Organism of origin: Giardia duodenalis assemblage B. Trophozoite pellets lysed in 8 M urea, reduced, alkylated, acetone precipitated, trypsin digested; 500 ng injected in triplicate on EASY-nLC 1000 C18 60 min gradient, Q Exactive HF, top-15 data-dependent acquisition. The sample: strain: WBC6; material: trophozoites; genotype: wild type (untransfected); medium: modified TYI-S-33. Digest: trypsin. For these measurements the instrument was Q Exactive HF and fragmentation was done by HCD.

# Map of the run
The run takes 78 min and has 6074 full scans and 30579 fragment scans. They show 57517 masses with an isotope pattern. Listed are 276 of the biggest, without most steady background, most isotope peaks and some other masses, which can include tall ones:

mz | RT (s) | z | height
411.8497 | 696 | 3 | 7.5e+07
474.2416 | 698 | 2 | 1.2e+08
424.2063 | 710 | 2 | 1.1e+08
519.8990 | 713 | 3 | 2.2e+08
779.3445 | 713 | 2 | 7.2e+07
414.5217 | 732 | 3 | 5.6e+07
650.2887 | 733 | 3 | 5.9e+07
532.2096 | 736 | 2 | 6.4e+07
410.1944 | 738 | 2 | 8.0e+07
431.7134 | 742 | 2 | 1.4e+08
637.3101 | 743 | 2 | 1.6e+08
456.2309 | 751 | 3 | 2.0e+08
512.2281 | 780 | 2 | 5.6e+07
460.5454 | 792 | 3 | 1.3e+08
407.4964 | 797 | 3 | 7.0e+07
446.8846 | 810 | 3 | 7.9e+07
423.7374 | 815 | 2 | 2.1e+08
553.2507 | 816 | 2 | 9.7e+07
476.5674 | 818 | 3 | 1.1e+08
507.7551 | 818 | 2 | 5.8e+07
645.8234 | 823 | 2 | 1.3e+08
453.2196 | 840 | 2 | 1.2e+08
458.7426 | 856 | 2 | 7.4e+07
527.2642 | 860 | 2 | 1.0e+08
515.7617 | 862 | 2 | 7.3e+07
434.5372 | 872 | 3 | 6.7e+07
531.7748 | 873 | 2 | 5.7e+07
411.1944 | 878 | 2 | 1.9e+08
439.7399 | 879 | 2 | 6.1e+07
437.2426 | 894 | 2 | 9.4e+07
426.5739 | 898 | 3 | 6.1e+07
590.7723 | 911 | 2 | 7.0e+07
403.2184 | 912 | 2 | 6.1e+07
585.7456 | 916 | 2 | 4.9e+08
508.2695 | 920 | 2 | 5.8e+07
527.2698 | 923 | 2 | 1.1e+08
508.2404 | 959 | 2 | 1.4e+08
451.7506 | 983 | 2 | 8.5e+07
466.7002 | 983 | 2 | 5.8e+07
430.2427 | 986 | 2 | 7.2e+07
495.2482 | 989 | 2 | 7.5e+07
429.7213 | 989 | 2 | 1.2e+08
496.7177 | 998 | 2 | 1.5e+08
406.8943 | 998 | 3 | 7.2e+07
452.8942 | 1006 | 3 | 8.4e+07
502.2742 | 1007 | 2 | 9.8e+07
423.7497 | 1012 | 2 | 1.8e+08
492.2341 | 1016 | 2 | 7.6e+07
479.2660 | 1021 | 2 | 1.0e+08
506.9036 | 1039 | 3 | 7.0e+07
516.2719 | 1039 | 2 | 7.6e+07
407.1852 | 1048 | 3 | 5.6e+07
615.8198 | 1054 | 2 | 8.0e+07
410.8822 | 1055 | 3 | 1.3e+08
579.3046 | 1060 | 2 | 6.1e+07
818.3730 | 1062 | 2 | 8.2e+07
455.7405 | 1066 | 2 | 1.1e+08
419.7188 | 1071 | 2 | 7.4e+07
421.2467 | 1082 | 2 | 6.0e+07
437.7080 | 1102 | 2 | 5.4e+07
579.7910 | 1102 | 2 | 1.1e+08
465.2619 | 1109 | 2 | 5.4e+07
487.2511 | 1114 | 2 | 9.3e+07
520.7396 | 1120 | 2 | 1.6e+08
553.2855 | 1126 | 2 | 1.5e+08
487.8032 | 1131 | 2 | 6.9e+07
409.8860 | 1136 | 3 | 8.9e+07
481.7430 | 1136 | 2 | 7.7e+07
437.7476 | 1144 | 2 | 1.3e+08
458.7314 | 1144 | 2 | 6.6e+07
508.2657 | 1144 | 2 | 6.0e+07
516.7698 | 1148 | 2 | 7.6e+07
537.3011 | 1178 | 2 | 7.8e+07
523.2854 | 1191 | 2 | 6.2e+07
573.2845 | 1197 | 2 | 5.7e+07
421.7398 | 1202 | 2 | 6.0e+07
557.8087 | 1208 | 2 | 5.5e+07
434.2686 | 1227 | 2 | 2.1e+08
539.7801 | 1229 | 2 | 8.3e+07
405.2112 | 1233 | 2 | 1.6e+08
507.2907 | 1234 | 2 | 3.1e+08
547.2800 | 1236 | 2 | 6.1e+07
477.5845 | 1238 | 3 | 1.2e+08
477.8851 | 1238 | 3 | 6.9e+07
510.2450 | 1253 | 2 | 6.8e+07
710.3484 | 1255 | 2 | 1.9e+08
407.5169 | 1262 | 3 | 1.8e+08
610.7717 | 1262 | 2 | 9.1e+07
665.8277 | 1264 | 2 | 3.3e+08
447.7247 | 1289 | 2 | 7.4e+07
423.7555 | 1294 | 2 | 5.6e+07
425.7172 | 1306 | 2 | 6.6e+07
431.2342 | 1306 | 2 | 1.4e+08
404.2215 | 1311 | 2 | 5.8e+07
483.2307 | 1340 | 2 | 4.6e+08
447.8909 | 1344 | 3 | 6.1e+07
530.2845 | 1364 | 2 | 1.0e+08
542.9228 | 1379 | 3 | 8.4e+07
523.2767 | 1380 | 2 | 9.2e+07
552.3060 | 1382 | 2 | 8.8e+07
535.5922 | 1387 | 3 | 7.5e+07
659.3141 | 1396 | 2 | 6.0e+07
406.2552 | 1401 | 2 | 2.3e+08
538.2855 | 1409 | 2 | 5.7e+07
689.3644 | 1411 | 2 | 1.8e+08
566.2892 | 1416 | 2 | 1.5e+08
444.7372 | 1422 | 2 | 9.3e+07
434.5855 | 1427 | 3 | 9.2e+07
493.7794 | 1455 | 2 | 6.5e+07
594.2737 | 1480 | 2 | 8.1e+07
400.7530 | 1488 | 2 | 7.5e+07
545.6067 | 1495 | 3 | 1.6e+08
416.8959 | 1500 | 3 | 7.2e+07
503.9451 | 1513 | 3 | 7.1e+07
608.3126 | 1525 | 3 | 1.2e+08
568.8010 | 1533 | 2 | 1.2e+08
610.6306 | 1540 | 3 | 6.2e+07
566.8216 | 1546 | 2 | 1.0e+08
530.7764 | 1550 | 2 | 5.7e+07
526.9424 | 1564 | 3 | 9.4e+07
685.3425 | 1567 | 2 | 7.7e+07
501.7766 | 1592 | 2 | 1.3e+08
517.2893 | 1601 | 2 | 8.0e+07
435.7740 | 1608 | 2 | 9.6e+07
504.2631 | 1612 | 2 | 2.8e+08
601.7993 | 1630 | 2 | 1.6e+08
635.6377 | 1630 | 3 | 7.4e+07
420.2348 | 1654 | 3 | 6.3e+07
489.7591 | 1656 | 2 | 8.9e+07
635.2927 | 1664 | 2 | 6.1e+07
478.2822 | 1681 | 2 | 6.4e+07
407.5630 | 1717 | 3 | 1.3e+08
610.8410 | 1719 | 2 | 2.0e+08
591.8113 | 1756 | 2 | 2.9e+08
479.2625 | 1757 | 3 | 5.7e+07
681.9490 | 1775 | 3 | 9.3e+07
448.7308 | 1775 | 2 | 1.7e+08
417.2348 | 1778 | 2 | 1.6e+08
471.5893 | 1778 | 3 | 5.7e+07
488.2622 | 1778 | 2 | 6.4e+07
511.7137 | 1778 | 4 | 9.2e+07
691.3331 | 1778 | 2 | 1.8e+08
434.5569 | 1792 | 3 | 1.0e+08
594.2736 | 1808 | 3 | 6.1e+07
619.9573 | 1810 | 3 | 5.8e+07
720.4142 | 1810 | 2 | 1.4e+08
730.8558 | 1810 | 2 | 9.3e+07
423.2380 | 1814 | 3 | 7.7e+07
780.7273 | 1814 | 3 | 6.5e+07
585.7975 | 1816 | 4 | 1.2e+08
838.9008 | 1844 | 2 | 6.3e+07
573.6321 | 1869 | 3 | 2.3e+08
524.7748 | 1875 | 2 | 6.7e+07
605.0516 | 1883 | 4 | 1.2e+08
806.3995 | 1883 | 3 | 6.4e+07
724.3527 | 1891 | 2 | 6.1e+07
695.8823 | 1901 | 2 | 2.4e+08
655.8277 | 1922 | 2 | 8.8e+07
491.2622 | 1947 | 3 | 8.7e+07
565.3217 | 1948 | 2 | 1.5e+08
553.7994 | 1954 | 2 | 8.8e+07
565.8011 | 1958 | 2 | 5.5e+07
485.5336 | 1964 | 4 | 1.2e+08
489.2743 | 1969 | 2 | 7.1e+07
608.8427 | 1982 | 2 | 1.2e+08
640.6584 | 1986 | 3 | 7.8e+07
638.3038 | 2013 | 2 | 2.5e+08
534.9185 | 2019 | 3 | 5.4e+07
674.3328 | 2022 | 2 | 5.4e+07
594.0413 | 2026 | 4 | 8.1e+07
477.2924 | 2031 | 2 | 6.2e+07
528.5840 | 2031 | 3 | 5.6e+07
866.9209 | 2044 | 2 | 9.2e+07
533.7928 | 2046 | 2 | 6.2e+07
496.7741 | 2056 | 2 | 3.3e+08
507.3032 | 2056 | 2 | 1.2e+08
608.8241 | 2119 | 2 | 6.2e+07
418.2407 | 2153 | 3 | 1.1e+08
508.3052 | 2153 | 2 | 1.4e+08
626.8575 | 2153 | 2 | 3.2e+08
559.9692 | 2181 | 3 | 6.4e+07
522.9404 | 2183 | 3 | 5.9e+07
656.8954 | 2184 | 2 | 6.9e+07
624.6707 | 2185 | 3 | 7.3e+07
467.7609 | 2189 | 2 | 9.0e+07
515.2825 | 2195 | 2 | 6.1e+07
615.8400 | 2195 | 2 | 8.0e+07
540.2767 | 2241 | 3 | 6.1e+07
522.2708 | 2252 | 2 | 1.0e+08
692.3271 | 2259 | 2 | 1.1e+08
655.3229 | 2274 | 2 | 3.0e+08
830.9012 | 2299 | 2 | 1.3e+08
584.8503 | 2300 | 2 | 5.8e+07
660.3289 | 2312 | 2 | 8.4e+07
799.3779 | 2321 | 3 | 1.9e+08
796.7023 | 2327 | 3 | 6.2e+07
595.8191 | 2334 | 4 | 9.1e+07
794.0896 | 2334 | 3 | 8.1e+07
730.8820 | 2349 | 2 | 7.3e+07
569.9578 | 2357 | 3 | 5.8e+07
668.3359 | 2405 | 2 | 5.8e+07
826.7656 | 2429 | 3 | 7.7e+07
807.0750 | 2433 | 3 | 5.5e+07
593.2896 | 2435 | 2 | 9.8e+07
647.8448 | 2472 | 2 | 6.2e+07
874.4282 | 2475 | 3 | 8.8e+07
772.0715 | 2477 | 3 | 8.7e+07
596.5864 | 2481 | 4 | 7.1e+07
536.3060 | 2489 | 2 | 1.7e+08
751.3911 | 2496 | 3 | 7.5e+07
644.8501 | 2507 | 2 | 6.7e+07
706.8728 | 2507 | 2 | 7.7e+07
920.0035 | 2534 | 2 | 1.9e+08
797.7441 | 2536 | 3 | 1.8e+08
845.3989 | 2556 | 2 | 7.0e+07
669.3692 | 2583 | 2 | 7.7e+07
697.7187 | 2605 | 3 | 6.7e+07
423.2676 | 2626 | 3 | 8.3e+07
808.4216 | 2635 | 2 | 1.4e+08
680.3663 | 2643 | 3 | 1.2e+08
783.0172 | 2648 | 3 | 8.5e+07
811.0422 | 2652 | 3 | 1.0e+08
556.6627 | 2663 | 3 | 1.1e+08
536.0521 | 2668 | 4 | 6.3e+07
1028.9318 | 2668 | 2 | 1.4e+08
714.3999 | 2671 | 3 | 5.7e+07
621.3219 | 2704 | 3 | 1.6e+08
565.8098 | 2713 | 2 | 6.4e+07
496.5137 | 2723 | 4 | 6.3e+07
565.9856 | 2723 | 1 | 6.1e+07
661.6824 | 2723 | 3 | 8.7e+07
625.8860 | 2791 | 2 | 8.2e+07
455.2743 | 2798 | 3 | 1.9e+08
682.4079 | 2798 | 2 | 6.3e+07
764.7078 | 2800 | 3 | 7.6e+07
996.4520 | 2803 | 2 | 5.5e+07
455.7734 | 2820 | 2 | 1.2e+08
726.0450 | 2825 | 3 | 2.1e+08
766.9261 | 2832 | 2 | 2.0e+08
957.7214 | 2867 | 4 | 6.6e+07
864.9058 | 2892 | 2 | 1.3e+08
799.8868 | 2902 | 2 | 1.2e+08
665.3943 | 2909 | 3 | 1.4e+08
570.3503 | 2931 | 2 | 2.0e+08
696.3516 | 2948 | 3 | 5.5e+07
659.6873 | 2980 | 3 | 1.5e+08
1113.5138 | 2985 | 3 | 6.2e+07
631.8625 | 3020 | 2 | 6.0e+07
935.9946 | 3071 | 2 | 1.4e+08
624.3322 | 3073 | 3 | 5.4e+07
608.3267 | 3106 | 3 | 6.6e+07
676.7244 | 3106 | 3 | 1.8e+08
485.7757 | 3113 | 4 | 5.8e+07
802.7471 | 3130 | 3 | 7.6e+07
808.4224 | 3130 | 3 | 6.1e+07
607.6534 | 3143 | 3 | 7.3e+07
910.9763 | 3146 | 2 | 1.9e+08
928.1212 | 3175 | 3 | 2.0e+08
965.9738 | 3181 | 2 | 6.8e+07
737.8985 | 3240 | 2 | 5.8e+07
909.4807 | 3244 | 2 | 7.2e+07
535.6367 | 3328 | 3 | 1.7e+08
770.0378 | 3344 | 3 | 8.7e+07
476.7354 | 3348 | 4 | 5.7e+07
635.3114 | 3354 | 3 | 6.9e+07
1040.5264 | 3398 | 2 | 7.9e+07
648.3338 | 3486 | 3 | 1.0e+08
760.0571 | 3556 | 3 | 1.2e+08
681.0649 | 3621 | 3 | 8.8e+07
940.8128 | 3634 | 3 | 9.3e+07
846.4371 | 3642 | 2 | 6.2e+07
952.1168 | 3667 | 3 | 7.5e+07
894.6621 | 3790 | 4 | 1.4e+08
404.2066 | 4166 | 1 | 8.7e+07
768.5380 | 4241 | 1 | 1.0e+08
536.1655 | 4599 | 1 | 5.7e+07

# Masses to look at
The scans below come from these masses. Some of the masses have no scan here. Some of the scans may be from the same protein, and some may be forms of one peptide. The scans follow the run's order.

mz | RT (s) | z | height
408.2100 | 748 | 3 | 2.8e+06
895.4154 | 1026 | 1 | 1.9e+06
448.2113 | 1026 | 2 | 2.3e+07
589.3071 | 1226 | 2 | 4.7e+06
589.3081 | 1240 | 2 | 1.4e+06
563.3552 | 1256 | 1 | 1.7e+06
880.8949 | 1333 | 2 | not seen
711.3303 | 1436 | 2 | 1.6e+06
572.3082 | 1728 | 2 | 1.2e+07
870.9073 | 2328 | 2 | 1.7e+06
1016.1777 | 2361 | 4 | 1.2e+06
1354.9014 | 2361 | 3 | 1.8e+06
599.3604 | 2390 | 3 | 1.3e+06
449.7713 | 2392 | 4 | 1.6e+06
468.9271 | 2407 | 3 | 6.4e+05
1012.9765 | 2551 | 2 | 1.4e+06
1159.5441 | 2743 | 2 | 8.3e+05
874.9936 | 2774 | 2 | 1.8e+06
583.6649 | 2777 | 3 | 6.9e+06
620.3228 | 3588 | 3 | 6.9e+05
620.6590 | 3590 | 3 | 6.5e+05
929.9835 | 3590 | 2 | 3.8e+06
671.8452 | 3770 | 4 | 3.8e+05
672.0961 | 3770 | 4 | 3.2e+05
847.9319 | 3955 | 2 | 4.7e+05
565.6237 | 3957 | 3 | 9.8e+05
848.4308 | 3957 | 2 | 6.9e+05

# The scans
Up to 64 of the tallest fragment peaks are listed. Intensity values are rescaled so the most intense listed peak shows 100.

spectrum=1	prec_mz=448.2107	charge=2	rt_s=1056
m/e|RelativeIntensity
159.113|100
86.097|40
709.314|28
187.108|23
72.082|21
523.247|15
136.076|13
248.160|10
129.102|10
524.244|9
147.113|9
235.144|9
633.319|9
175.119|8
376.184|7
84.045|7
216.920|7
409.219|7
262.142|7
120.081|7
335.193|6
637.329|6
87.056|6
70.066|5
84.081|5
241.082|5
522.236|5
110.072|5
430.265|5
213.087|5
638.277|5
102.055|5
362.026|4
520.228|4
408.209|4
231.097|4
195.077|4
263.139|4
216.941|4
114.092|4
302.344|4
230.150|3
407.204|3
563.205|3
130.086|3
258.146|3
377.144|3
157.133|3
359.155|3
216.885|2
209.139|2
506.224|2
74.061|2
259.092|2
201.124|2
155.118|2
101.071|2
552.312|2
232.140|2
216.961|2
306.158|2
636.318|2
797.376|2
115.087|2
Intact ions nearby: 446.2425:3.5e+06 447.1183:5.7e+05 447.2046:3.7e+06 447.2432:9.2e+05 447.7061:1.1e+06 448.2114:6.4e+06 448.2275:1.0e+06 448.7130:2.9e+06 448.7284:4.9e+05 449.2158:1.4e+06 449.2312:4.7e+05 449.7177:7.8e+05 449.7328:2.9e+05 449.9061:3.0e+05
Suggested sequence: SVADFNDK
Confidence in the match: 0.99
Assigned peaks: 159.11 [a2+], 709.31 [y6+], 187.11 [b2+], 72.08 [imm. V], 523.25 [y4+], 129.10 [y1-H2O+], 147.11 [y1+], 376.18 [y3+], 262.14 [y2+], 120.08 [imm. F], 87.06 [imm. N], 84.08 [imm. K-NH3], 638.28 [y5+], 230.15 [a3+], 130.09 [y1-NH3+], 258.15 [b3+], 377.14 [int DFN], 359.16 [y3-NH3+], 506.22 [y4-NH3+]

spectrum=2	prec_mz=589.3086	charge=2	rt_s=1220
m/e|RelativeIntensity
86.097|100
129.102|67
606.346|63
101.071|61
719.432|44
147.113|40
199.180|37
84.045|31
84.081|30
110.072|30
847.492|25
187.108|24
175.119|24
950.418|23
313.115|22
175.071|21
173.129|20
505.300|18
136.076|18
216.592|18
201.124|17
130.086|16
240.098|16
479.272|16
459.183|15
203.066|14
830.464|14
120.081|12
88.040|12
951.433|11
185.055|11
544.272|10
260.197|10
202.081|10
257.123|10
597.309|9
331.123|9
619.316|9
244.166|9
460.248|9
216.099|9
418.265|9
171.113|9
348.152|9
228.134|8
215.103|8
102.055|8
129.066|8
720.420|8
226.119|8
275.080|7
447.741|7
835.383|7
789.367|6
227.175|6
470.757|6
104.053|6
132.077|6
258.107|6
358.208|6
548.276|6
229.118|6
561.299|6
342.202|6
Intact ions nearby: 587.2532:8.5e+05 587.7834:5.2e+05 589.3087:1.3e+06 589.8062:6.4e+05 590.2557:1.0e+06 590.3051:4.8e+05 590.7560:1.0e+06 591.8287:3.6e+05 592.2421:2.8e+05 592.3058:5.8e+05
Suggested sequence: DSQQITSSALK
Confidence in the match: 0.99
Assigned peaks: 86.10 [imm. L/I], 129.10 [y1-H2O+], 606.35 [y6+], 101.07 [imm. Q], 719.43 [y7+], 147.11 [y1+], 84.05 [imm. Q-NH3], 84.08 [imm. K-NH3], 847.49 [y8+], 313.12 [b3-H2O+], 175.07 [a2+], 505.30 [y5+], 130.09 [y1-NH3+], 479.27 [y9-H2O++], 459.18 [b4+], 203.07 [b2+], 830.46 [y8-NH3+], 88.04 [a1+], 185.06 [b2-H2O+], 260.20 [y2+], 257.12 [int QQ], 331.12 [b3+], 216.10 [int SQ], 418.27 [y4+]

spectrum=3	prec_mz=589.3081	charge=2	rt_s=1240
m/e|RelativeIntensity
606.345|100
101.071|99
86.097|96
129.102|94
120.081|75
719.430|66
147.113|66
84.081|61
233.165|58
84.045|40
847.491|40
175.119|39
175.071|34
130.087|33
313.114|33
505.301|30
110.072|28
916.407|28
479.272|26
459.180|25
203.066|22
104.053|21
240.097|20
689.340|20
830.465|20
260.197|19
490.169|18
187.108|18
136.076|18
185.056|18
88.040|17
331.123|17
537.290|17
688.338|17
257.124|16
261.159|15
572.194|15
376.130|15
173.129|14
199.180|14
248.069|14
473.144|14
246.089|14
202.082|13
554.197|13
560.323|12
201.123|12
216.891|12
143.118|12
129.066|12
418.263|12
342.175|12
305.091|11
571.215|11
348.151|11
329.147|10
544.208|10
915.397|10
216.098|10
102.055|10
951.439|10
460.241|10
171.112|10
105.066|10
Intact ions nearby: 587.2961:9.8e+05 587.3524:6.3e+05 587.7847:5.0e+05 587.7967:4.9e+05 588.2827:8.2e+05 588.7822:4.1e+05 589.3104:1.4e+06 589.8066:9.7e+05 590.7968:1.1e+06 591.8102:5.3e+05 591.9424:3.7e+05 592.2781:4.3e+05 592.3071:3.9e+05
Same precursor as scan 2 and at about the same time. Shared peaks include that scan's b4+, y1+, y2+, y4+, y5+, y6+, y7+ and y8+.
Suggested sequence: DSQQITSSALK
Confidence in the match: 0.99
Assigned peaks: 606.35 [y6+], 101.07 [imm. Q], 86.10 [imm. L/I], 129.10 [y1-H2O+], 719.43 [y7+], 147.11 [y1+], 84.08 [imm. K-NH3], 84.05 [imm. Q-NH3], 847.49 [y8+], 175.07 [a2+], 130.09 [y1-NH3+], 313.11 [b3-H2O+], 505.30 [y5+], 479.27 [y9-H2O++], 459.18 [b4+], 203.07 [b2+], 830.47 [y8-NH3+], 260.20 [y2+], 185.06 [b2-H2O+], 88.04 [a1+], 331.12 [b3+], 418.26 [y4+]

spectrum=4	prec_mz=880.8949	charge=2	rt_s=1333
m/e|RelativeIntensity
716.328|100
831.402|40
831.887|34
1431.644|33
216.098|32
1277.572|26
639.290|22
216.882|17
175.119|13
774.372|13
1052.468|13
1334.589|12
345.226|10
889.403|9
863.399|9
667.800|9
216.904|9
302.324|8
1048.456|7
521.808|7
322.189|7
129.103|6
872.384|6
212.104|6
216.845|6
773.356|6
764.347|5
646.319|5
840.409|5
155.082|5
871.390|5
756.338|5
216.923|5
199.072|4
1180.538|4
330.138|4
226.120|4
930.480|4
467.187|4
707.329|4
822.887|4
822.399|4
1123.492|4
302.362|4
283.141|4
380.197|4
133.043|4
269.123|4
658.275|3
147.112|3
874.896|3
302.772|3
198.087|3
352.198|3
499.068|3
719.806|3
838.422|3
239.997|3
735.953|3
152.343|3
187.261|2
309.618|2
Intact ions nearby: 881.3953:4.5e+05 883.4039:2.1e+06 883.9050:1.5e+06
Suggested sequence: NTNPGPGAYDQGEDAVR
Confidence in the match: 0.99
Assigned peaks: 716.33 [y14++], 1431.64 [y14+], 216.10 [b2+], 1277.57 [y12+], 639.29 [y12++], 175.12 [y1+], 774.37 [y7+], 1052.47 [y9+], 1334.59 [y13+], 345.23 [y3+], 889.40 [y8+], 667.80 [y13++], 872.38 [b9+], 212.10 [int NP], 773.36 [y15++], 764.35 [y15-H2O++], 646.32 [y6+], 155.08 [int PG], 871.39 [y8-H2O+], 199.07 [b2-NH3+], 1180.54 [y11+], 330.14 [b3+], 226.12 [int PGA], 467.19 [b5-NH3+], 707.33 [y14-H2O++], 1123.49 [y10+], 283.14 [int GPGA], 269.12 [int NPG], 198.09 [b2-H2O+]

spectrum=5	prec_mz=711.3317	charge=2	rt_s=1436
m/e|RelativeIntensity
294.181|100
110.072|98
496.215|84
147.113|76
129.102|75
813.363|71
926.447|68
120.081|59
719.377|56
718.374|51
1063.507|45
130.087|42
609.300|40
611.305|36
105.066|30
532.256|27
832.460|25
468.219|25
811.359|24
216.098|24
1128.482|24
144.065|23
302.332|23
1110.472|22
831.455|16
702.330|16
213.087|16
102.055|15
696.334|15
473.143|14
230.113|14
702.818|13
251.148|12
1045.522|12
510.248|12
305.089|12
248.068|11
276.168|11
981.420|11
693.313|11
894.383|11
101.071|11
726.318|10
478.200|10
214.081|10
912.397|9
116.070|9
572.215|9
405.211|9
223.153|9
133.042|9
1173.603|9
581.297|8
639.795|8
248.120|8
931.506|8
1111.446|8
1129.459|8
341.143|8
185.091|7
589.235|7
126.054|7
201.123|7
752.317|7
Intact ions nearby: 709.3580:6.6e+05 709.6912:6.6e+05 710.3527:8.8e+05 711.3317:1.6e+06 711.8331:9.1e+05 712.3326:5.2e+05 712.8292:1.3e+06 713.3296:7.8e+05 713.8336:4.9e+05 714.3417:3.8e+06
Suggested sequence: [Acetyl]-TSQHLSDTSEFK
Confidence in the match: 0.99
Assigned peaks: 294.18 [y2+], 110.07 [imm. H], 496.22 [b4+], 147.11 [y1+], 129.10 [y1-H2O+], 813.36 [y7+], 926.45 [y8+], 120.08 [imm. F], 1063.51 [y9+], 130.09 [y1-NH3+], 609.30 [b5+], 611.31 [y5+], 532.26 [y9++], 468.22 [a4+], 811.36 [b7+], 216.10 [int SQ], 1128.48 [b10+], 144.07 [b1+], 1110.47 [b10-H2O+], 702.33 [p-H2O++], 213.09 [b2-H2O+], 102.06 [imm. E], 696.33 [b6+], 702.82 [p-NH3++], 251.15 [int HL], 276.17 [y2-H2O+], 981.42 [b9-H2O+], 101.07 [imm. Q], 478.20 [b4-H2O+], 912.40 [b8+], 116.07 [a1+], 405.21 [y3-H2O+], 223.15 [int HL-CO], 639.80 [y11++], 1111.45 [b10-NH3+], 341.14 [b3-H2O+], 201.12 [int LS]

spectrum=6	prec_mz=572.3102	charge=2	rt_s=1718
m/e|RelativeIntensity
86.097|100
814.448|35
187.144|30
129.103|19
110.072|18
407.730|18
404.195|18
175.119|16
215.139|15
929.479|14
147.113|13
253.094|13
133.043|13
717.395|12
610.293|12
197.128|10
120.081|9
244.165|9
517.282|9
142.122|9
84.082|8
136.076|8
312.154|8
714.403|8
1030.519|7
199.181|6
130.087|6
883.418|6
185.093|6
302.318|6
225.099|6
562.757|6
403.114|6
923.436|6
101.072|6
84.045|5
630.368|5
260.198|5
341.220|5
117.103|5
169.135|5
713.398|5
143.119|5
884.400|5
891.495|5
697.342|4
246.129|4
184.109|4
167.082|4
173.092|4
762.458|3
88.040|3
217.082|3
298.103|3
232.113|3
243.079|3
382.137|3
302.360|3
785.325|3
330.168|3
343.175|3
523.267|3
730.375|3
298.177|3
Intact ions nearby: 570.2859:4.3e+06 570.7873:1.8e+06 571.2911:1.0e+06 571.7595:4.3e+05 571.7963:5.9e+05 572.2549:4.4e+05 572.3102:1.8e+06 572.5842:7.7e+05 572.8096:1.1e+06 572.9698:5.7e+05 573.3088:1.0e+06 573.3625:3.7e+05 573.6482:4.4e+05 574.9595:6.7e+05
Suggested sequence: ITDPSLIC[Carbamidomethyl]PK
Confidence in the match: 0.85
Other possibilities: ITDPSLLC[Carbamidomethyl]PK, 0.15
Assigned peaks under the best match: 86.10 [imm. L/I], 814.45 [y7+], 187.14 [a2+], 129.10 [y1-H2O+], 407.73 [y7++], 404.20 [y3+], 215.14 [b2+], 929.48 [y8+], 147.11 [y1+], 133.04 [imm. C(cam)], 717.40 [y6+], 197.13 [b2-H2O+], 244.17 [y2+], 517.28 [y4+], 84.08 [imm. K-NH3], 312.15 [b3-H2O+], 1030.52 [y9+], 130.09 [y1-NH3+], 185.09 [int PS], 630.37 [y5+], 167.08 [int PS-H2O], 88.04 [imm. D], 217.08 [int TD], 330.17 [b3+], 298.18 [int PSL]

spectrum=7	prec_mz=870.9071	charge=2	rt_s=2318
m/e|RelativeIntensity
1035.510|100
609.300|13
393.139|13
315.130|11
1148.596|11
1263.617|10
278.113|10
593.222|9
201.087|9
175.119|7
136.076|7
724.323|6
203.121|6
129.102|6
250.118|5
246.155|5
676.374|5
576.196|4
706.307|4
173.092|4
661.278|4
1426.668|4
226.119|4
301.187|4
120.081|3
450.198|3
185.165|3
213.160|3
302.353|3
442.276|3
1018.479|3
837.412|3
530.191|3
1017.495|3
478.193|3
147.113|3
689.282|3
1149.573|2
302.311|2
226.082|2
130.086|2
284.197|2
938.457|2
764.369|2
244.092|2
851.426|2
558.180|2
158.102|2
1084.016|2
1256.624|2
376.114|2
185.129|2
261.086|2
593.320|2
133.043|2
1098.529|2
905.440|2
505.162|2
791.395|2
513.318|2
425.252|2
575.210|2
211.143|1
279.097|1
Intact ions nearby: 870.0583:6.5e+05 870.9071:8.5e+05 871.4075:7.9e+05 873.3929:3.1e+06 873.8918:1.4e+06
Suggested sequence: AENYDIPTIDYAEAR
Confidence in the match: 0.99
Assigned peaks: 1035.51 [y9+], 609.30 [y5+], 393.14 [int NYD], 315.13 [b3+], 1148.60 [y10+], 1263.62 [y11+], 278.11 [int NY], 593.22 [b5+], 201.09 [b2+], 175.12 [y1+], 136.08 [imm. Y], 724.32 [y6+], 250.12 [int NY-CO], 246.16 [y2+], 576.20 [b5-NH3+], 706.31 [b6+], 173.09 [a2+], 1426.67 [y12+], 450.20 [a4+], 1018.48 [y9-NH3+], 837.41 [y7+], 1017.50 [b9+], 478.19 [b4+], 689.28 [b6-NH3+], 226.08 [int EN-H2O], 938.46 [y8+], 244.09 [int EN], 575.21 [b5-H2O+], 211.14 [int IP], 279.10 [int YD]

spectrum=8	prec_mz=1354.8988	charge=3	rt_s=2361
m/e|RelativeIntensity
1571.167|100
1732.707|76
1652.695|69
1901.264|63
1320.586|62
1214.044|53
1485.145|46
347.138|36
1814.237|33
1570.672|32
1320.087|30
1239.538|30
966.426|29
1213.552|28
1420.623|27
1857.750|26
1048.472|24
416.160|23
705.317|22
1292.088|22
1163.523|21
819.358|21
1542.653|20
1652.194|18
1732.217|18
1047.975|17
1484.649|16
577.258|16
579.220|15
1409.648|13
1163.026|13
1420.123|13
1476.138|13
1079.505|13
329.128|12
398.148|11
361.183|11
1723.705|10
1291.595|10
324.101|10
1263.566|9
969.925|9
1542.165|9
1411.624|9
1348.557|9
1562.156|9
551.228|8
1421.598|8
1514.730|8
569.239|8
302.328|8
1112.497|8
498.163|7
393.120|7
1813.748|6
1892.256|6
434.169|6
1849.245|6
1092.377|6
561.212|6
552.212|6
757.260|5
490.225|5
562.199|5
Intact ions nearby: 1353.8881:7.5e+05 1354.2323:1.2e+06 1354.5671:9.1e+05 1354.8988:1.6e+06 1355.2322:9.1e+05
Suggested sequence: C[Carbamidomethyl]VSSYC[Carbamidomethyl]YGDEEAGGVTTERPC[Carbamidomethyl]SGQ[Deamidated]GIC[Carbamidomethyl]IFNGASEADR picked at isotope +2
Confidence in the match: 0.80
Other possibilities: C[Carbamidomethyl]VSSYC[Carbamidomethyl]YGDEEAGGVTTERPC[Carbamidomethyl]SGQGIC[Carbamidomethyl]IFNGASEADR picked at isotope +3, 0.05
Assigned peaks under the best match: 1571.17 [y30++], 1732.71 [y32++], 1652.70 [y31++], 1901.26 [y35++], 1320.59 [y25++], 1214.04 [y22++], 1485.15 [y28++], 347.14 [b3+], 1814.24 [y33++], 1239.54 [y11+], 966.43 [y9+], 1420.62 [y27++], 1857.75 [y34++], 1048.47 [y19++], 416.16 [b4-H2O+], 705.32 [y7+], 1292.09 [y24++], 1163.52 [y21++], 819.36 [y8+], 1542.65 [y29++], 577.26 [y5+], 579.22 [b5-H2O+], 1409.65 [y13+], 1476.14 [y28-H2O++], 1079.51 [y10+], 329.13 [b3-H2O+], 361.18 [y3+], 1723.71 [y32-H2O++], 324.10 [int YC[Carbamidomethyl]], 1263.57 [y23++], 1411.62 [y27-H2O++], 1348.56 [p-NH3+++], 1562.16 [y30-H2O++], 498.16 [int SSYC[Carbamidomethyl]], 1892.26 [y35-H2O++], 434.17 [b4+], 1849.25 [y34-NH3++], 1092.38 [b9+], 757.26 [b6+], 490.23 [y4+]

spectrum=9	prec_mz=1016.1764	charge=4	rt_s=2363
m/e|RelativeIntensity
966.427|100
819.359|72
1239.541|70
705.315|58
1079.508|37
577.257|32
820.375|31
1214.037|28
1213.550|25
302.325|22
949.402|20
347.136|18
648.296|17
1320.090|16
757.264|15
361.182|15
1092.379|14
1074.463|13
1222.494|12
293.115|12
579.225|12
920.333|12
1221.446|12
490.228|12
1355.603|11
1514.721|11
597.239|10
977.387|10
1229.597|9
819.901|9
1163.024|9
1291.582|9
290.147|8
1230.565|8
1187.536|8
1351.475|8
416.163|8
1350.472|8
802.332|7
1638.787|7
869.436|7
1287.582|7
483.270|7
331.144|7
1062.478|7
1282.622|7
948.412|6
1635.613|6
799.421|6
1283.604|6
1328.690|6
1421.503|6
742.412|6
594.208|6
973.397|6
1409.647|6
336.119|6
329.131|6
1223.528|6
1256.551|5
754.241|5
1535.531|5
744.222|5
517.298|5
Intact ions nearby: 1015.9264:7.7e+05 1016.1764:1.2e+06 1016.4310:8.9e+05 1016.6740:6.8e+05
Suggested sequence: C[Carbamidomethyl]VSSYC[Carbamidomethyl]YGDEEAGGVTTERPC[Carbamidomethyl]SGQGIC[Carbamidomethyl]IFNGASEADR picked at isotope +2
Confidence in the match: 0.99
Assigned peaks: 966.43 [y9+], 819.36 [y8+], 1239.54 [y11+], 705.32 [y7+], 1079.51 [y10+], 577.26 [y5+], 1213.55 [y22++], 949.40 [y9-NH3+], 347.14 [b3+], 648.30 [y6+], 1320.09 [y25++], 757.26 [b6+], 361.18 [y3+], 1092.38 [b9+], 1222.49 [y11-NH3+], 579.23 [b5-H2O+], 920.33 [b7+], 490.23 [y4+], 1355.60 [y26++], 597.24 [b5+], 1163.02 [y21++], 1291.58 [y24++], 290.15 [y2+], 1351.48 [b11+ isotope], 416.16 [b4-H2O+], 1350.47 [b11+], 802.33 [y8-NH3+], 331.14 [int GIC[Carbamidomethyl]], 1062.48 [y10-NH3+], 948.41 [y9-H2O+], 1421.50 [b12+], 1409.65 [y13+], 336.12 [int YGD], 329.13 [b3-H2O+], 1535.53 [b14+]

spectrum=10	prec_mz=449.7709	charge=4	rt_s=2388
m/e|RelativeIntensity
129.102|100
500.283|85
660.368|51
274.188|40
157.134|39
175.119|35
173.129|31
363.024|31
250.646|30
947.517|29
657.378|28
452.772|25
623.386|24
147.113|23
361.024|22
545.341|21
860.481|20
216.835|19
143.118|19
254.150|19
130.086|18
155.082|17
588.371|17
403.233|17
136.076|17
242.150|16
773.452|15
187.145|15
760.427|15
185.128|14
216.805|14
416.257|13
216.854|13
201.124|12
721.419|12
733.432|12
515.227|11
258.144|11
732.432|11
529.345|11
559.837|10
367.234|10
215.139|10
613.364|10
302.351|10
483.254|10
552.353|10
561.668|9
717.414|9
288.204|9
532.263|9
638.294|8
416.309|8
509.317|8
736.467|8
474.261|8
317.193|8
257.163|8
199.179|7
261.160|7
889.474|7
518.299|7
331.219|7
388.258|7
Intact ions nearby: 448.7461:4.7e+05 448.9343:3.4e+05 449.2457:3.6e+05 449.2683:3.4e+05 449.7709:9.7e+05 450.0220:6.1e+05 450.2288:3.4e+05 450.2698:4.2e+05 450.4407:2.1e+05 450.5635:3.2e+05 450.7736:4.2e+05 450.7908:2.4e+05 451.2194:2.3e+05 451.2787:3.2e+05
Suggested sequence: LAGLKPGVLSSIDELRK
Confidence in the match: 0.99
Assigned peaks: 129.10 [y1-H2O+], 660.37 [y5+], 157.13 [a2+], 947.52 [y8+], 657.38 [y12++], 147.11 [y1+], 545.34 [y4+], 860.48 [y7+], 254.15 [int PGV], 130.09 [y1-NH3+], 242.15 [b3+], 773.45 [y6+], 185.13 [b2+], 721.42 [y13++], 367.23 [int PGVL], 561.67 [y16+++], 736.47 [b8+], 474.26 [y8++]

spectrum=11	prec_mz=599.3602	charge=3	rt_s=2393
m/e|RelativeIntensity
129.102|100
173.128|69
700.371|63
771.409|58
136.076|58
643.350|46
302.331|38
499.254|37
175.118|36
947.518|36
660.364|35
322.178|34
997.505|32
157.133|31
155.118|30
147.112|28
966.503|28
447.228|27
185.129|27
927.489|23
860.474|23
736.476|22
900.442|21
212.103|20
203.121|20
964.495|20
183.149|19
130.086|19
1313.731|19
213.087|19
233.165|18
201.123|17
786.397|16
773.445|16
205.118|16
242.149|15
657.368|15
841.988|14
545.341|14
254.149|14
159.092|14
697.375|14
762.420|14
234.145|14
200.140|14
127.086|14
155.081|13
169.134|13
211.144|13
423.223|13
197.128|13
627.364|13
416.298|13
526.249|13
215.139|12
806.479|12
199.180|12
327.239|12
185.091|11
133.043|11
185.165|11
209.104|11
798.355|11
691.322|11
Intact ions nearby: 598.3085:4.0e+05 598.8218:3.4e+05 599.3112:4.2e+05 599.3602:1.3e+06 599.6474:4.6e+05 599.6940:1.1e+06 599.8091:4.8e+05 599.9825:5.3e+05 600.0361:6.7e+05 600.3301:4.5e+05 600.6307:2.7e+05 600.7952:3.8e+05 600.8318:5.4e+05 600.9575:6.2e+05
The same neutral mass as scan 10, at another charge and at about the same time. Shared peaks include that scan's b8+, y1+, y4+, y5+, y6+, y7+, y8+ and y12++.
Suggested sequence: LAGLKPGVLSSIDELRK
Confidence in the match: 0.99
Assigned peaks: 129.10 [y1-H2O+], 643.35 [y5-NH3+], 947.52 [y8+], 660.36 [y5+], 322.18 [y5-NH3++], 157.13 [a2+], 147.11 [y1+], 185.13 [b2+], 860.47 [y7+], 736.48 [b8+], 130.09 [y1-NH3+], 1313.73 [y12+], 233.17 [b5-H2O++], 773.45 [y6+], 242.15 [b3+], 657.37 [y12++], 841.99 [y16++], 545.34 [y4+], 254.15 [int PGV], 200.14 [y3-NH3++], 416.30 [y3+], 806.48 [y15++]

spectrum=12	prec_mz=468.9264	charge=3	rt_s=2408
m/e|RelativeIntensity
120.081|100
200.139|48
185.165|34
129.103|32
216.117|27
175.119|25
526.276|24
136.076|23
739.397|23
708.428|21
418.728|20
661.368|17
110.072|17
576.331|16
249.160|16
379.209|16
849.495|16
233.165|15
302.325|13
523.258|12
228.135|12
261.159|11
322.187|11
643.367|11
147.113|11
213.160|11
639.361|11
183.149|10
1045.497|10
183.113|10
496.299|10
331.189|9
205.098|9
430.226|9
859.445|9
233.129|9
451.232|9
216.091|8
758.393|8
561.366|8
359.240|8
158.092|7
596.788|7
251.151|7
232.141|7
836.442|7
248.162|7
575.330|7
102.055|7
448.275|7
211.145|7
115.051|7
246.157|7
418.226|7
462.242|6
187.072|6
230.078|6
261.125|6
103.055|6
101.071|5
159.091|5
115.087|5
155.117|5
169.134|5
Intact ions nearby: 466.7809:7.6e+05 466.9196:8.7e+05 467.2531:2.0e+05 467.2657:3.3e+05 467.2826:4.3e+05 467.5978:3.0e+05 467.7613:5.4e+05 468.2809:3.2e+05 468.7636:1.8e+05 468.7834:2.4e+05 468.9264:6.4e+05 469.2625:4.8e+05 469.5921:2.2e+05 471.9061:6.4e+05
Suggested sequence: GGDPTKPILFFGR
Confidence in the match: 0.99
Protein: Uncharacterized protein (QR46_1800, A0A132NVT9)
Assigned peaks: 120.08 [imm. F], 175.12 [y1+], 526.28 [y4+], 379.21 [y3+], 849.50 [y7+], 639.36 [y5+], 158.09 [y1-NH3+], 232.14 [y2+], 115.05 [b2+], 230.08 [b3+]

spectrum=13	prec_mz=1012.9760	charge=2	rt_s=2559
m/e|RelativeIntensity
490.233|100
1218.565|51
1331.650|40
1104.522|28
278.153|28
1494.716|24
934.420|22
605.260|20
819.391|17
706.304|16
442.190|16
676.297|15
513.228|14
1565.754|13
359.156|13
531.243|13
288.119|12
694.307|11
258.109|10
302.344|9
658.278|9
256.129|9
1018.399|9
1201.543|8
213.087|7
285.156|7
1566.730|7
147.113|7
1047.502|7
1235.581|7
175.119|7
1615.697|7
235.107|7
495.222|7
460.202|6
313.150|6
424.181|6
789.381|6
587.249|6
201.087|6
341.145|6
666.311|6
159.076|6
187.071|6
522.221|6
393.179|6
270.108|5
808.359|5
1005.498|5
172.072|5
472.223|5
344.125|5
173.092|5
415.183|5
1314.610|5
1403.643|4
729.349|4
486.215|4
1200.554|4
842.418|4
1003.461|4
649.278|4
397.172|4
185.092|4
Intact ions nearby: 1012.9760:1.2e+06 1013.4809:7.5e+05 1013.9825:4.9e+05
Suggested sequence: ATTGEAYINGLDLTDPDMK
Confidence in the match: 0.99
Assigned peaks: 490.23 [y4+], 1218.57 [y11+], 1331.65 [y12+], 1104.52 [y10+], 278.15 [y2+], 1494.72 [y13+], 934.42 [y8+], 605.26 [y5+], 819.39 [y7+], 706.30 [y6+], 442.19 [b5-H2O+], 676.30 [b7-H2O+], 513.23 [b6-H2O+], 1565.75 [y14+], 359.16 [int TGEA], 531.24 [b6+], 288.12 [int TGE], 694.31 [b7+], 258.11 [int GEA], 256.13 [b3-H2O+], 1201.54 [y11-NH3+], 213.09 [int DP], 285.16 [int ING], 147.11 [y1+], 1047.50 [y9+], 235.11 [int AY], 460.20 [b5+], 313.15 [b4-H2O+], 789.38 [b8-H2O+], 587.25 [y5-H2O+], 201.09 [int EA], 666.31 [a7+], 159.08 [int TG], 187.07 [int GE], 393.18 [y3+], 270.11 [int TGE-H2O], 172.07 [int NG], 472.22 [y4-H2O+], 344.13 [int PDM], 173.09 [b2+], 1200.55 [y11-H2O+], 185.09 [int DP-CO]

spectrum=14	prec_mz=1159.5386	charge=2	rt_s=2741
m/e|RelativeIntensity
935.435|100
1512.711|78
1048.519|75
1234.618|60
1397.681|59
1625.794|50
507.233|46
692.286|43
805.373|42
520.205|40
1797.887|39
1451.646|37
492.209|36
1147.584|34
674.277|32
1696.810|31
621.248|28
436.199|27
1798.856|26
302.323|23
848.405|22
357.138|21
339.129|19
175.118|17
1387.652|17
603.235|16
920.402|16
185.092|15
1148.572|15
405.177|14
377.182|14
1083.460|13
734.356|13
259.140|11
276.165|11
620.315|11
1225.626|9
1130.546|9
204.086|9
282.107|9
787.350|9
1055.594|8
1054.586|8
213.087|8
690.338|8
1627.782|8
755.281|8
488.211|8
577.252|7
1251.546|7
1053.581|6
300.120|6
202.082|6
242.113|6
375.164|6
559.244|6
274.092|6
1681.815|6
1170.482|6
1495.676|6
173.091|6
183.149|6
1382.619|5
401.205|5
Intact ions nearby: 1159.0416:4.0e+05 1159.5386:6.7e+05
Suggested sequence: not identified

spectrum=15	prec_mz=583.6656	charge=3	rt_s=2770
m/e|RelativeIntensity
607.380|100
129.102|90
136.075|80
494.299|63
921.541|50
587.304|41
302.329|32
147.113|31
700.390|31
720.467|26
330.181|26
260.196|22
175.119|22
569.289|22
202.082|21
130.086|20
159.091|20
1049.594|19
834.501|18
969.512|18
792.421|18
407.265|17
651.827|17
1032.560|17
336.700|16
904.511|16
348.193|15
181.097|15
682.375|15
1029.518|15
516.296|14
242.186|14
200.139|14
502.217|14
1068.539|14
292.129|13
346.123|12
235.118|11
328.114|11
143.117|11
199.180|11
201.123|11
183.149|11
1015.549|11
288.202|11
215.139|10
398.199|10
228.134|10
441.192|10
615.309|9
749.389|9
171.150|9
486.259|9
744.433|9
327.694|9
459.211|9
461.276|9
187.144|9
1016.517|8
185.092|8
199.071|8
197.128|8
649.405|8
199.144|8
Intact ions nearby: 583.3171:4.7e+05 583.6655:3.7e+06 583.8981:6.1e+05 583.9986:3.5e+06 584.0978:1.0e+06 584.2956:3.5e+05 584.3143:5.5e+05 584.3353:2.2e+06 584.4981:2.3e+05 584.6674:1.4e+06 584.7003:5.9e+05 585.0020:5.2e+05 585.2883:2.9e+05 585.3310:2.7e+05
Suggested sequence: IKEDTIQSNIISFIK
Confidence in the match: 0.99
Assigned peaks: 607.38 [y5+], 129.10 [y1-H2O+], 494.30 [y4+], 921.54 [y8+], 587.30 [b5+], 147.11 [y1+], 700.39 [b6+], 720.47 [y6+], 330.18 [int ISF-H2O], 260.20 [y2+], 569.29 [b5-H2O+], 202.08 [int SN], 130.09 [y1-NH3+], 1049.59 [y9+], 834.50 [y7+], 407.27 [y3+], 1032.56 [y9-NH3+], 904.51 [y8-NH3+], 348.19 [int ISF], 682.38 [b6-H2O+], 1029.52 [b9+], 516.30 [y9-H2O++], 242.19 [b2+], 200.14 [int NI-CO], 346.12 [int EDT], 235.12 [b4-NH3++], 328.11 [int EDT-H2O], 201.12 [int IS], 215.14 [int TI], 228.13 [int NI], 486.26 [b4+], 459.21 [int EDTI], 461.28 [y8++], 187.14 [int TI-CO], 197.13 [int TI-H2O]

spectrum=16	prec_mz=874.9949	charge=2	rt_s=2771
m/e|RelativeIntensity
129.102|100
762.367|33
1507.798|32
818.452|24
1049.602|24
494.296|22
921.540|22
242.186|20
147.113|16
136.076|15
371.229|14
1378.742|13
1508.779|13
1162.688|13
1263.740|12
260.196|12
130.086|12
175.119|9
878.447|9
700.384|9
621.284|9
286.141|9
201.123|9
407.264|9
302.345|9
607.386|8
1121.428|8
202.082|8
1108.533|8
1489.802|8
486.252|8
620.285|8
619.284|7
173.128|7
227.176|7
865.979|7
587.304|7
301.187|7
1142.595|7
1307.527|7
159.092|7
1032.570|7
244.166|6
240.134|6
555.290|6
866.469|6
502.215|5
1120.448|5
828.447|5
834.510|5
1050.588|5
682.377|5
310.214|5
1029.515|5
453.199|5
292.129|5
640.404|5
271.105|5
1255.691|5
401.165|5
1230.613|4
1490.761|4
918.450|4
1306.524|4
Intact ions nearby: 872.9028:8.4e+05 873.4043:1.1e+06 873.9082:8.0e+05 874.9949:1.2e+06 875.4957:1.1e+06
Same neutral mass as scan 15, in a different charge state and at about the same time. Shared peaks include scan 15's y1+, y2+, y3+, y4+, y5+, y7+, y8+ and y9+.
Suggested sequence: IKEDTIQSNIISFIK
Confidence in the match: 0.99
Assigned peaks: 129.10 [y1-H2O+], 1507.80 [y13+], 818.45 [y14++], 1049.60 [y9+], 494.30 [y4+], 921.54 [y8+], 242.19 [b2+], 147.11 [y1+], 371.23 [b3+], 1378.74 [y12+], 1162.69 [y10+], 1263.74 [y11+], 260.20 [y2+], 130.09 [y1-NH3+], 700.38 [b6+], 201.12 [int IS], 407.26 [y3+], 607.39 [y5+], 202.08 [int SN], 1489.80 [b13+], 486.25 [b4+], 173.13 [int IS-CO], 227.18 [int II], 865.98 [p-H2O++], 587.30 [b5+], 1142.60 [b10+], 1032.57 [y9-NH3+], 866.47 [p-NH3++], 828.45 [b7+], 834.51 [y7+], 682.38 [b6-H2O+], 1029.52 [b9+], 1255.69 [b11+], 1490.76 [y13-NH3+]

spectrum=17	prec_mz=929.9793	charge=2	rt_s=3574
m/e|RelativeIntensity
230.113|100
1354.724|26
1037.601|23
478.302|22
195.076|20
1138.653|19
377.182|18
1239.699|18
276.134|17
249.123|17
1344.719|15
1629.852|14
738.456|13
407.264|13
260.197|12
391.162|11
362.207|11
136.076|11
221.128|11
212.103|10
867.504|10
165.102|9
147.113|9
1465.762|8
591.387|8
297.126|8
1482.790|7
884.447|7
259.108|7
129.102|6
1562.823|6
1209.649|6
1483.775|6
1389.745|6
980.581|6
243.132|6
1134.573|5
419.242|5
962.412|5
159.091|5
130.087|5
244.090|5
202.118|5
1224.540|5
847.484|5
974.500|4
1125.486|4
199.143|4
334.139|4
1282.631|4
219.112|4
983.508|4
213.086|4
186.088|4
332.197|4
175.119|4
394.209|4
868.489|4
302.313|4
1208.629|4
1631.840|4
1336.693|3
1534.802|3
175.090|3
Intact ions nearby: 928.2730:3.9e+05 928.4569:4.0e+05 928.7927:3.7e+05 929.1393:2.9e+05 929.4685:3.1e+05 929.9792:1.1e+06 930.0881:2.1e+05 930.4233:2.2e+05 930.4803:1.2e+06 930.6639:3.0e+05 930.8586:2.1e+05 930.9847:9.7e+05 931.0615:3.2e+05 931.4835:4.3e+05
Suggested sequence: TQFQDTTGLEFIAFLK
Confidence in the match: 0.99
Assigned peaks: 230.11 [b2+], 1354.72 [y12+], 1037.60 [y9+], 478.30 [y4+], 1138.65 [y10+], 377.18 [b3+], 1239.70 [y11+], 276.13 [int QF], 1629.85 [y14+], 738.46 [y6+], 407.26 [y3+], 260.20 [y2+], 391.16 [int FQD], 212.10 [b2-H2O+], 867.50 [y7+], 147.11 [y1+], 1465.76 [y13-NH3+], 591.39 [y5+], 1482.79 [y13+], 129.10 [y1-H2O+], 980.58 [y8+], 243.13 [int LE], 130.09 [y1-NH3+], 202.12 [a2+], 219.11 [int AF], 213.09 [b2-NH3+], 332.20 [int FIA]

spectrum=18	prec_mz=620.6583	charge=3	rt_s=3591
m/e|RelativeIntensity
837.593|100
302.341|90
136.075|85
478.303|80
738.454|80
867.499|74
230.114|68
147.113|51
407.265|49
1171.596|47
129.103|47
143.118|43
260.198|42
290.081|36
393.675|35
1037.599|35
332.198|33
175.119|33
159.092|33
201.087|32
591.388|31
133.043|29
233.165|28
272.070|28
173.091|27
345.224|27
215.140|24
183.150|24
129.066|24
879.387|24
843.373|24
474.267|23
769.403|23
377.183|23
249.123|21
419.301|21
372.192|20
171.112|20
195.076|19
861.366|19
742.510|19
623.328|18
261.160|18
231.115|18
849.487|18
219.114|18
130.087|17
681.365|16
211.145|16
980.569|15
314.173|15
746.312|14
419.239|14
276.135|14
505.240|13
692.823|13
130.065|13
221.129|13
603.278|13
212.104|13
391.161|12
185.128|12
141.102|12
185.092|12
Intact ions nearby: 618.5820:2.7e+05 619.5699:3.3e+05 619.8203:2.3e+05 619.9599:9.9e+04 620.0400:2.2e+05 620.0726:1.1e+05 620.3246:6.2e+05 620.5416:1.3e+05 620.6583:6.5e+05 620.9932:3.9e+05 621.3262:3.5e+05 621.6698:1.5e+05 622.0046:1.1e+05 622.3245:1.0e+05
Suggested sequence: TQFQDTTGLEFIAFLK picked at isotope +1
Confidence in the match: 0.99
Assigned peaks: 478.30 [y4+], 738.45 [y6+], 867.50 [y7+], 230.11 [b2+], 147.11 [y1+], 407.27 [y3+], 129.10 [y1-H2O+], 260.20 [y2+], 1037.60 [y9+], 332.20 [int FIA], 591.39 [y5+], 879.39 [b8+], 377.18 [b3+], 861.37 [b8-H2O+], 849.49 [y7-H2O+], 130.09 [y1-NH3+], 505.24 [b4+], 212.10 [b2-H2O+], 391.16 [int FQD]

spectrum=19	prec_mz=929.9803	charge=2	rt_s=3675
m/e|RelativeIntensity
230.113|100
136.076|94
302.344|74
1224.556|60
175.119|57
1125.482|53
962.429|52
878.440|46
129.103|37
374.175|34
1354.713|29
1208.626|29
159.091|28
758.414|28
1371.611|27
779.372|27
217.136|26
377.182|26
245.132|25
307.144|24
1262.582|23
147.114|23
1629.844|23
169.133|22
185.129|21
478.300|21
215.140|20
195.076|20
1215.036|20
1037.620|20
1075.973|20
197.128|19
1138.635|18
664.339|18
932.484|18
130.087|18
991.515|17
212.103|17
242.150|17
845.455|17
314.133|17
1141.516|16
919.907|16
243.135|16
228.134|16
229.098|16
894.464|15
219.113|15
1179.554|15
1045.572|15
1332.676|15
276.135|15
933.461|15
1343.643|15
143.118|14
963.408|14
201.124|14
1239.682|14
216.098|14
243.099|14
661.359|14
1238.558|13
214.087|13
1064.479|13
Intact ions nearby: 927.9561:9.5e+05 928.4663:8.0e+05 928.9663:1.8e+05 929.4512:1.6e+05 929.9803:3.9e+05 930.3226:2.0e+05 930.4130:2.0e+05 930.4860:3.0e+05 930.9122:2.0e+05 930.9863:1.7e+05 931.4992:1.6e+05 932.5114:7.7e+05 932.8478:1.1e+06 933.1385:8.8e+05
The same precursor as scan 17, but 2 min later. Shared peaks include that scan's b3+, y1+, y4+, y9+, y10+, y11+, y12+ and y14+.
Suggested sequence: TQFQDTTGLEFIAFLK
Confidence in the match: 0.99
Assigned peaks: 230.11 [b2+], 129.10 [y1-H2O+], 1354.71 [y12+], 377.18 [b3+], 147.11 [y1+], 1629.84 [y14+], 478.30 [y4+], 1037.62 [y9+], 1138.64 [y10+], 130.09 [y1-NH3+], 212.10 [b2-H2O+], 1239.68 [y11+]

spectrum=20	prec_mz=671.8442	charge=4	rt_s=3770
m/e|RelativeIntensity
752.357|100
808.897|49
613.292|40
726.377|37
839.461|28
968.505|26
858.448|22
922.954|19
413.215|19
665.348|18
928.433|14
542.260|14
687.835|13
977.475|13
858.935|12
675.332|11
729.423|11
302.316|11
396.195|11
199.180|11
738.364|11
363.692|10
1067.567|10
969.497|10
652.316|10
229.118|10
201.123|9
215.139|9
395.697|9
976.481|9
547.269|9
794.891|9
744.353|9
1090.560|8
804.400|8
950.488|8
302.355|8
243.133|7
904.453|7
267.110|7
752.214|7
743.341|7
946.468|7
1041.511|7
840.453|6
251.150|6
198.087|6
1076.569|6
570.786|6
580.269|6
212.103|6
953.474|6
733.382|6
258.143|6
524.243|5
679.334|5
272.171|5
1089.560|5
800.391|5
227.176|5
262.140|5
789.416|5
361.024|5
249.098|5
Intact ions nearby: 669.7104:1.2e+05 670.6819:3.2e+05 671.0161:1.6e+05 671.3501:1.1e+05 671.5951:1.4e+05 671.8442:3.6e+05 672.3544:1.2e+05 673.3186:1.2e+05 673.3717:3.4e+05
Suggested sequence: KGTALMMAAAHGYAEIVELLAEHEK picked at isotope +1
Confidence in the match: 0.98
Assigned peaks: 752.36 [b15++], 808.90 [b16++], 613.29 [y5+], 726.38 [y6+], 839.46 [y7+], 968.51 [y8+], 922.95 [b18++], 413.22 [y3+], 542.26 [y4+], 687.84 [b14++], 199.18 [int LL-CO], 738.36 [y20+++], 363.69 [y6++], 1067.57 [y9+], 652.32 [b13++], 229.12 [int VE], 201.12 [int VE-CO], 215.14 [int EI-CO], 804.40 [b8+], 950.49 [y8-H2O+], 243.13 [int EI], 267.11 [int EH], 743.34 [b15-H2O++], 1041.51 [y19++], 570.79 [b12++], 733.38 [b7+], 258.14 [y2-H2O+], 524.24 [y4-H2O+], 800.39 [b16-NH3++], 227.18 [int LL], 249.10 [int EH-H2O]

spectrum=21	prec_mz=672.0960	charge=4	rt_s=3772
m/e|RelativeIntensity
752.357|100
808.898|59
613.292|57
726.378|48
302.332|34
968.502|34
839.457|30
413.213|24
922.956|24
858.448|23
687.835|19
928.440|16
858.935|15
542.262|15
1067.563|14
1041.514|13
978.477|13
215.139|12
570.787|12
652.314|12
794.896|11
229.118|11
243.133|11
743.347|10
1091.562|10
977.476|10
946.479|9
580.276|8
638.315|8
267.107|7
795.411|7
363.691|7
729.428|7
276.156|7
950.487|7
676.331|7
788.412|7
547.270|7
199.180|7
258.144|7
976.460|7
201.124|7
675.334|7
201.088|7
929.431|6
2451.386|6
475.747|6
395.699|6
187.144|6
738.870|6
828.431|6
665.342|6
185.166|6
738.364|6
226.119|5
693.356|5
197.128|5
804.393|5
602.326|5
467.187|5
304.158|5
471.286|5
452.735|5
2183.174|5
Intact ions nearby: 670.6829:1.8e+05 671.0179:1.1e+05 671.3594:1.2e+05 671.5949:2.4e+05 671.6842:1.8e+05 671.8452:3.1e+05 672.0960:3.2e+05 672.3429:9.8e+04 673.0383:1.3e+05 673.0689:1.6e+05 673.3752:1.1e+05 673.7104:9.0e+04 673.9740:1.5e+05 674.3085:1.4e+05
Suggested sequence: KGTALMMAAAHGYAEIVELLAEHEK picked at isotope +2
Confidence in the match: 0.98
Assigned peaks: 752.36 [b15++], 808.90 [b16++], 613.29 [y5+], 726.38 [y6+], 968.50 [y8+], 839.46 [y7+], 413.21 [y3+], 922.96 [b18++], 858.45 [b17++], 687.84 [b14++], 542.26 [y4+], 1067.56 [y9+], 1041.51 [y19++], 215.14 [int EI-CO], 570.79 [b12++], 652.31 [b13++], 229.12 [int VE], 243.13 [int EI], 743.35 [b15-H2O++], 946.48 [b10+], 267.11 [int EH], 363.69 [y6++], 276.16 [y2+], 950.49 [y8-H2O+], 258.14 [y2-H2O+], 201.12 [int VE-CO], 201.09 [int AE], 475.75 [y8-H2O++], 738.36 [y20+++], 602.33 [b6+], 467.19 [int AEHE], 471.29 [b5+]

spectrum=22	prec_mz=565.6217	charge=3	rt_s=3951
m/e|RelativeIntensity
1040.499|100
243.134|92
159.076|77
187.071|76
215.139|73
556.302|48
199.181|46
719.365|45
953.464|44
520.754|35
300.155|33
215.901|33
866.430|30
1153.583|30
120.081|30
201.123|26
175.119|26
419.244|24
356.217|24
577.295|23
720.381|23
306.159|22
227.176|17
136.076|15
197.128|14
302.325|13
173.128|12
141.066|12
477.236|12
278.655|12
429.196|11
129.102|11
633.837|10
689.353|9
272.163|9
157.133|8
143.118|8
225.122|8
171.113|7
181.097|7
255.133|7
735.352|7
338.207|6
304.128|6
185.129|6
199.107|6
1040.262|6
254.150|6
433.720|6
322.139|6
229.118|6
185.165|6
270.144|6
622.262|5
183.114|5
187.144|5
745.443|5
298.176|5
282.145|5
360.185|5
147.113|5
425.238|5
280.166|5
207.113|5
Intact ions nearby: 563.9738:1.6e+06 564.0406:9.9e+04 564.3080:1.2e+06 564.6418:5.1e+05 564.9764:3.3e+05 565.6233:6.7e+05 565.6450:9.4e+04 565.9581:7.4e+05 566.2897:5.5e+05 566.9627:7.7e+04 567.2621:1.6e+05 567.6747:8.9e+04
Suggested sequence: DALELLSSFYHLMR
Confidence in the match: 0.99
Assigned peaks: 1040.50 [y8+], 243.13 [int LE], 159.08 [a2+], 187.07 [b2+], 215.14 [int LE-CO], 556.30 [y4+], 199.18 [int LL-CO], 719.37 [y5+], 953.46 [y7+], 520.75 [y8++], 300.16 [b3+], 866.43 [y6+], 1153.58 [y9+], 120.08 [imm. F], 201.12 [int LS], 175.12 [y1+], 419.24 [y3+], 356.22 [int LEL], 577.30 [y9++], 306.16 [y2+], 227.18 [int LL], 136.08 [imm. Y], 173.13 [int LS-CO], 477.24 [y7++], 278.66 [y4++], 429.20 [b4+], 633.84 [y10++], 689.35 [y11-H2O++], 272.16 [a3+], 157.13 [int AL-CO], 225.12 [int LE-H2O], 338.21 [int LEL-H2O], 304.13 [int SSF-H2O], 185.13 [int AL], 433.72 [y6++], 322.14 [int SSF], 270.14 [y4-NH3++], 183.11 [int LS-H2O], 282.15 [b3-H2O+], 360.19 [y5++]

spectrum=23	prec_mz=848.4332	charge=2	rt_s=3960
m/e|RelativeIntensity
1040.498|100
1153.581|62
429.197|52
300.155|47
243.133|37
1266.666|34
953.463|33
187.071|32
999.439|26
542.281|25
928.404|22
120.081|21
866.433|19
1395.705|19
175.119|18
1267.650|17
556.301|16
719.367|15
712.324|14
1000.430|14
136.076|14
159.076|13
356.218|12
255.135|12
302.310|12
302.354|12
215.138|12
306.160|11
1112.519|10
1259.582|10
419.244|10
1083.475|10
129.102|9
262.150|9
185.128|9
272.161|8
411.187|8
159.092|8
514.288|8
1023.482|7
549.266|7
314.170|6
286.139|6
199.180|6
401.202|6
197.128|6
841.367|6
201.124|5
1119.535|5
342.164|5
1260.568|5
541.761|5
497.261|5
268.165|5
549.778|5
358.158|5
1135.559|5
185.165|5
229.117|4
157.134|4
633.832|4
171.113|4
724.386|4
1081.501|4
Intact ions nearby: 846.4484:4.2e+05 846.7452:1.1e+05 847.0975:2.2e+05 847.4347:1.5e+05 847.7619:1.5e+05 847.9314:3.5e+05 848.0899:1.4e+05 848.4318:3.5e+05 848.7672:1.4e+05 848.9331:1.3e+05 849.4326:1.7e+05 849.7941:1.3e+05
Suggested sequence: DALELLSSFYHLMR picked at isotope +1
Confidence in the match: 0.99
Assigned peaks: 1040.50 [y8+], 1153.58 [y9+], 429.20 [b4+], 300.16 [b3+], 243.13 [int LE], 1266.67 [y10+], 953.46 [y7+], 187.07 [b2+], 542.28 [b5+], 120.08 [imm. F], 866.43 [y6+], 1395.71 [y11+], 175.12 [y1+], 556.30 [y4+], 719.37 [y5+], 136.08 [imm. Y], 159.08 [a2+], 356.22 [int LEL], 215.14 [int LE-CO], 306.16 [y2+], 419.24 [y3+], 185.13 [int AL], 272.16 [a3+], 411.19 [b4-H2O+], 514.29 [a5+], 314.17 [int ALE], 401.20 [a4+], 201.12 [int LS], 157.13 [int AL-CO], 633.83 [y10++], 724.39 [b7-H2O+]

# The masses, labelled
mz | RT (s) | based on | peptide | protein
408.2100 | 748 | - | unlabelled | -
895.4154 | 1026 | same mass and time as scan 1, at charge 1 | SVADFNDK | -
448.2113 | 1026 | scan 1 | SVADFNDK | -
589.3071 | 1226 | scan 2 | DSQQITSSALK | -
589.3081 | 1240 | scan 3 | DSQQITSSALK | -
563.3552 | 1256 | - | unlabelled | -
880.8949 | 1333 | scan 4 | NTNPGPGAYDQGEDAVR | -
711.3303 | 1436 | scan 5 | [Acetyl]-TSQHLSDTSEFK | -
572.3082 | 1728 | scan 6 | ITDPSLIC[Carbamidomethyl]PK | -
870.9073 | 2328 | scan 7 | AENYDIPTIDYAEAR | -
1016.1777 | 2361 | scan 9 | C[Carbamidomethyl]VSSYC[Carbamidomethyl]YGDEEAGGVTTERPC[Carbamidomethyl]SGQGIC[Carbamidomethyl]IFNGASEADR picked at isotope +2 | -
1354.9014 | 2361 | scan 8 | C[Carbamidomethyl]VSSYC[Carbamidomethyl]YGDEEAGGVTTERPC[Carbamidomethyl]SGQ[Deamidated]GIC[Carbamidomethyl]IFNGASEADR picked at isotope +2 (uncertain) | -
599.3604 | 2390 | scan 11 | LAGLKPGVLSSIDELRK | -
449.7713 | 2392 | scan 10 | LAGLKPGVLSSIDELRK | -
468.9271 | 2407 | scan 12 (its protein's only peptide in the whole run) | GGDPTKPILFFGR | Uncharacterized protein (A0A132NVT9) (rests on one peptide)
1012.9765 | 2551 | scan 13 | ATTGEAYINGLDLTDPDMK | -
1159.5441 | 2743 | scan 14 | unlabelled | -
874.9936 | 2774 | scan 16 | IKEDTIQSNIISFIK | -
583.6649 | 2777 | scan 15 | IKEDTIQSNIISFIK | -
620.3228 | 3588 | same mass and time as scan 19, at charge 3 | TQFQDTTGLEFIAFLK | -
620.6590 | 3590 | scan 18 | TQFQDTTGLEFIAFLK picked at isotope +1 | -
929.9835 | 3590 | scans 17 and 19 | TQFQDTTGLEFIAFLK | -
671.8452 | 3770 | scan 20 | KGTALMMAAAHGYAEIVELLAEHEK picked at isotope +1 | -
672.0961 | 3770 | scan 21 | KGTALMMAAAHGYAEIVELLAEHEK picked at isotope +2 | -
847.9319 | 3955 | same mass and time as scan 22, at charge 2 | DALELLSSFYHLMR | -
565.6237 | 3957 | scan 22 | DALELLSSFYHLMR | -
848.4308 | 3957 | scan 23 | DALELLSSFYHLMR picked at isotope +1 | -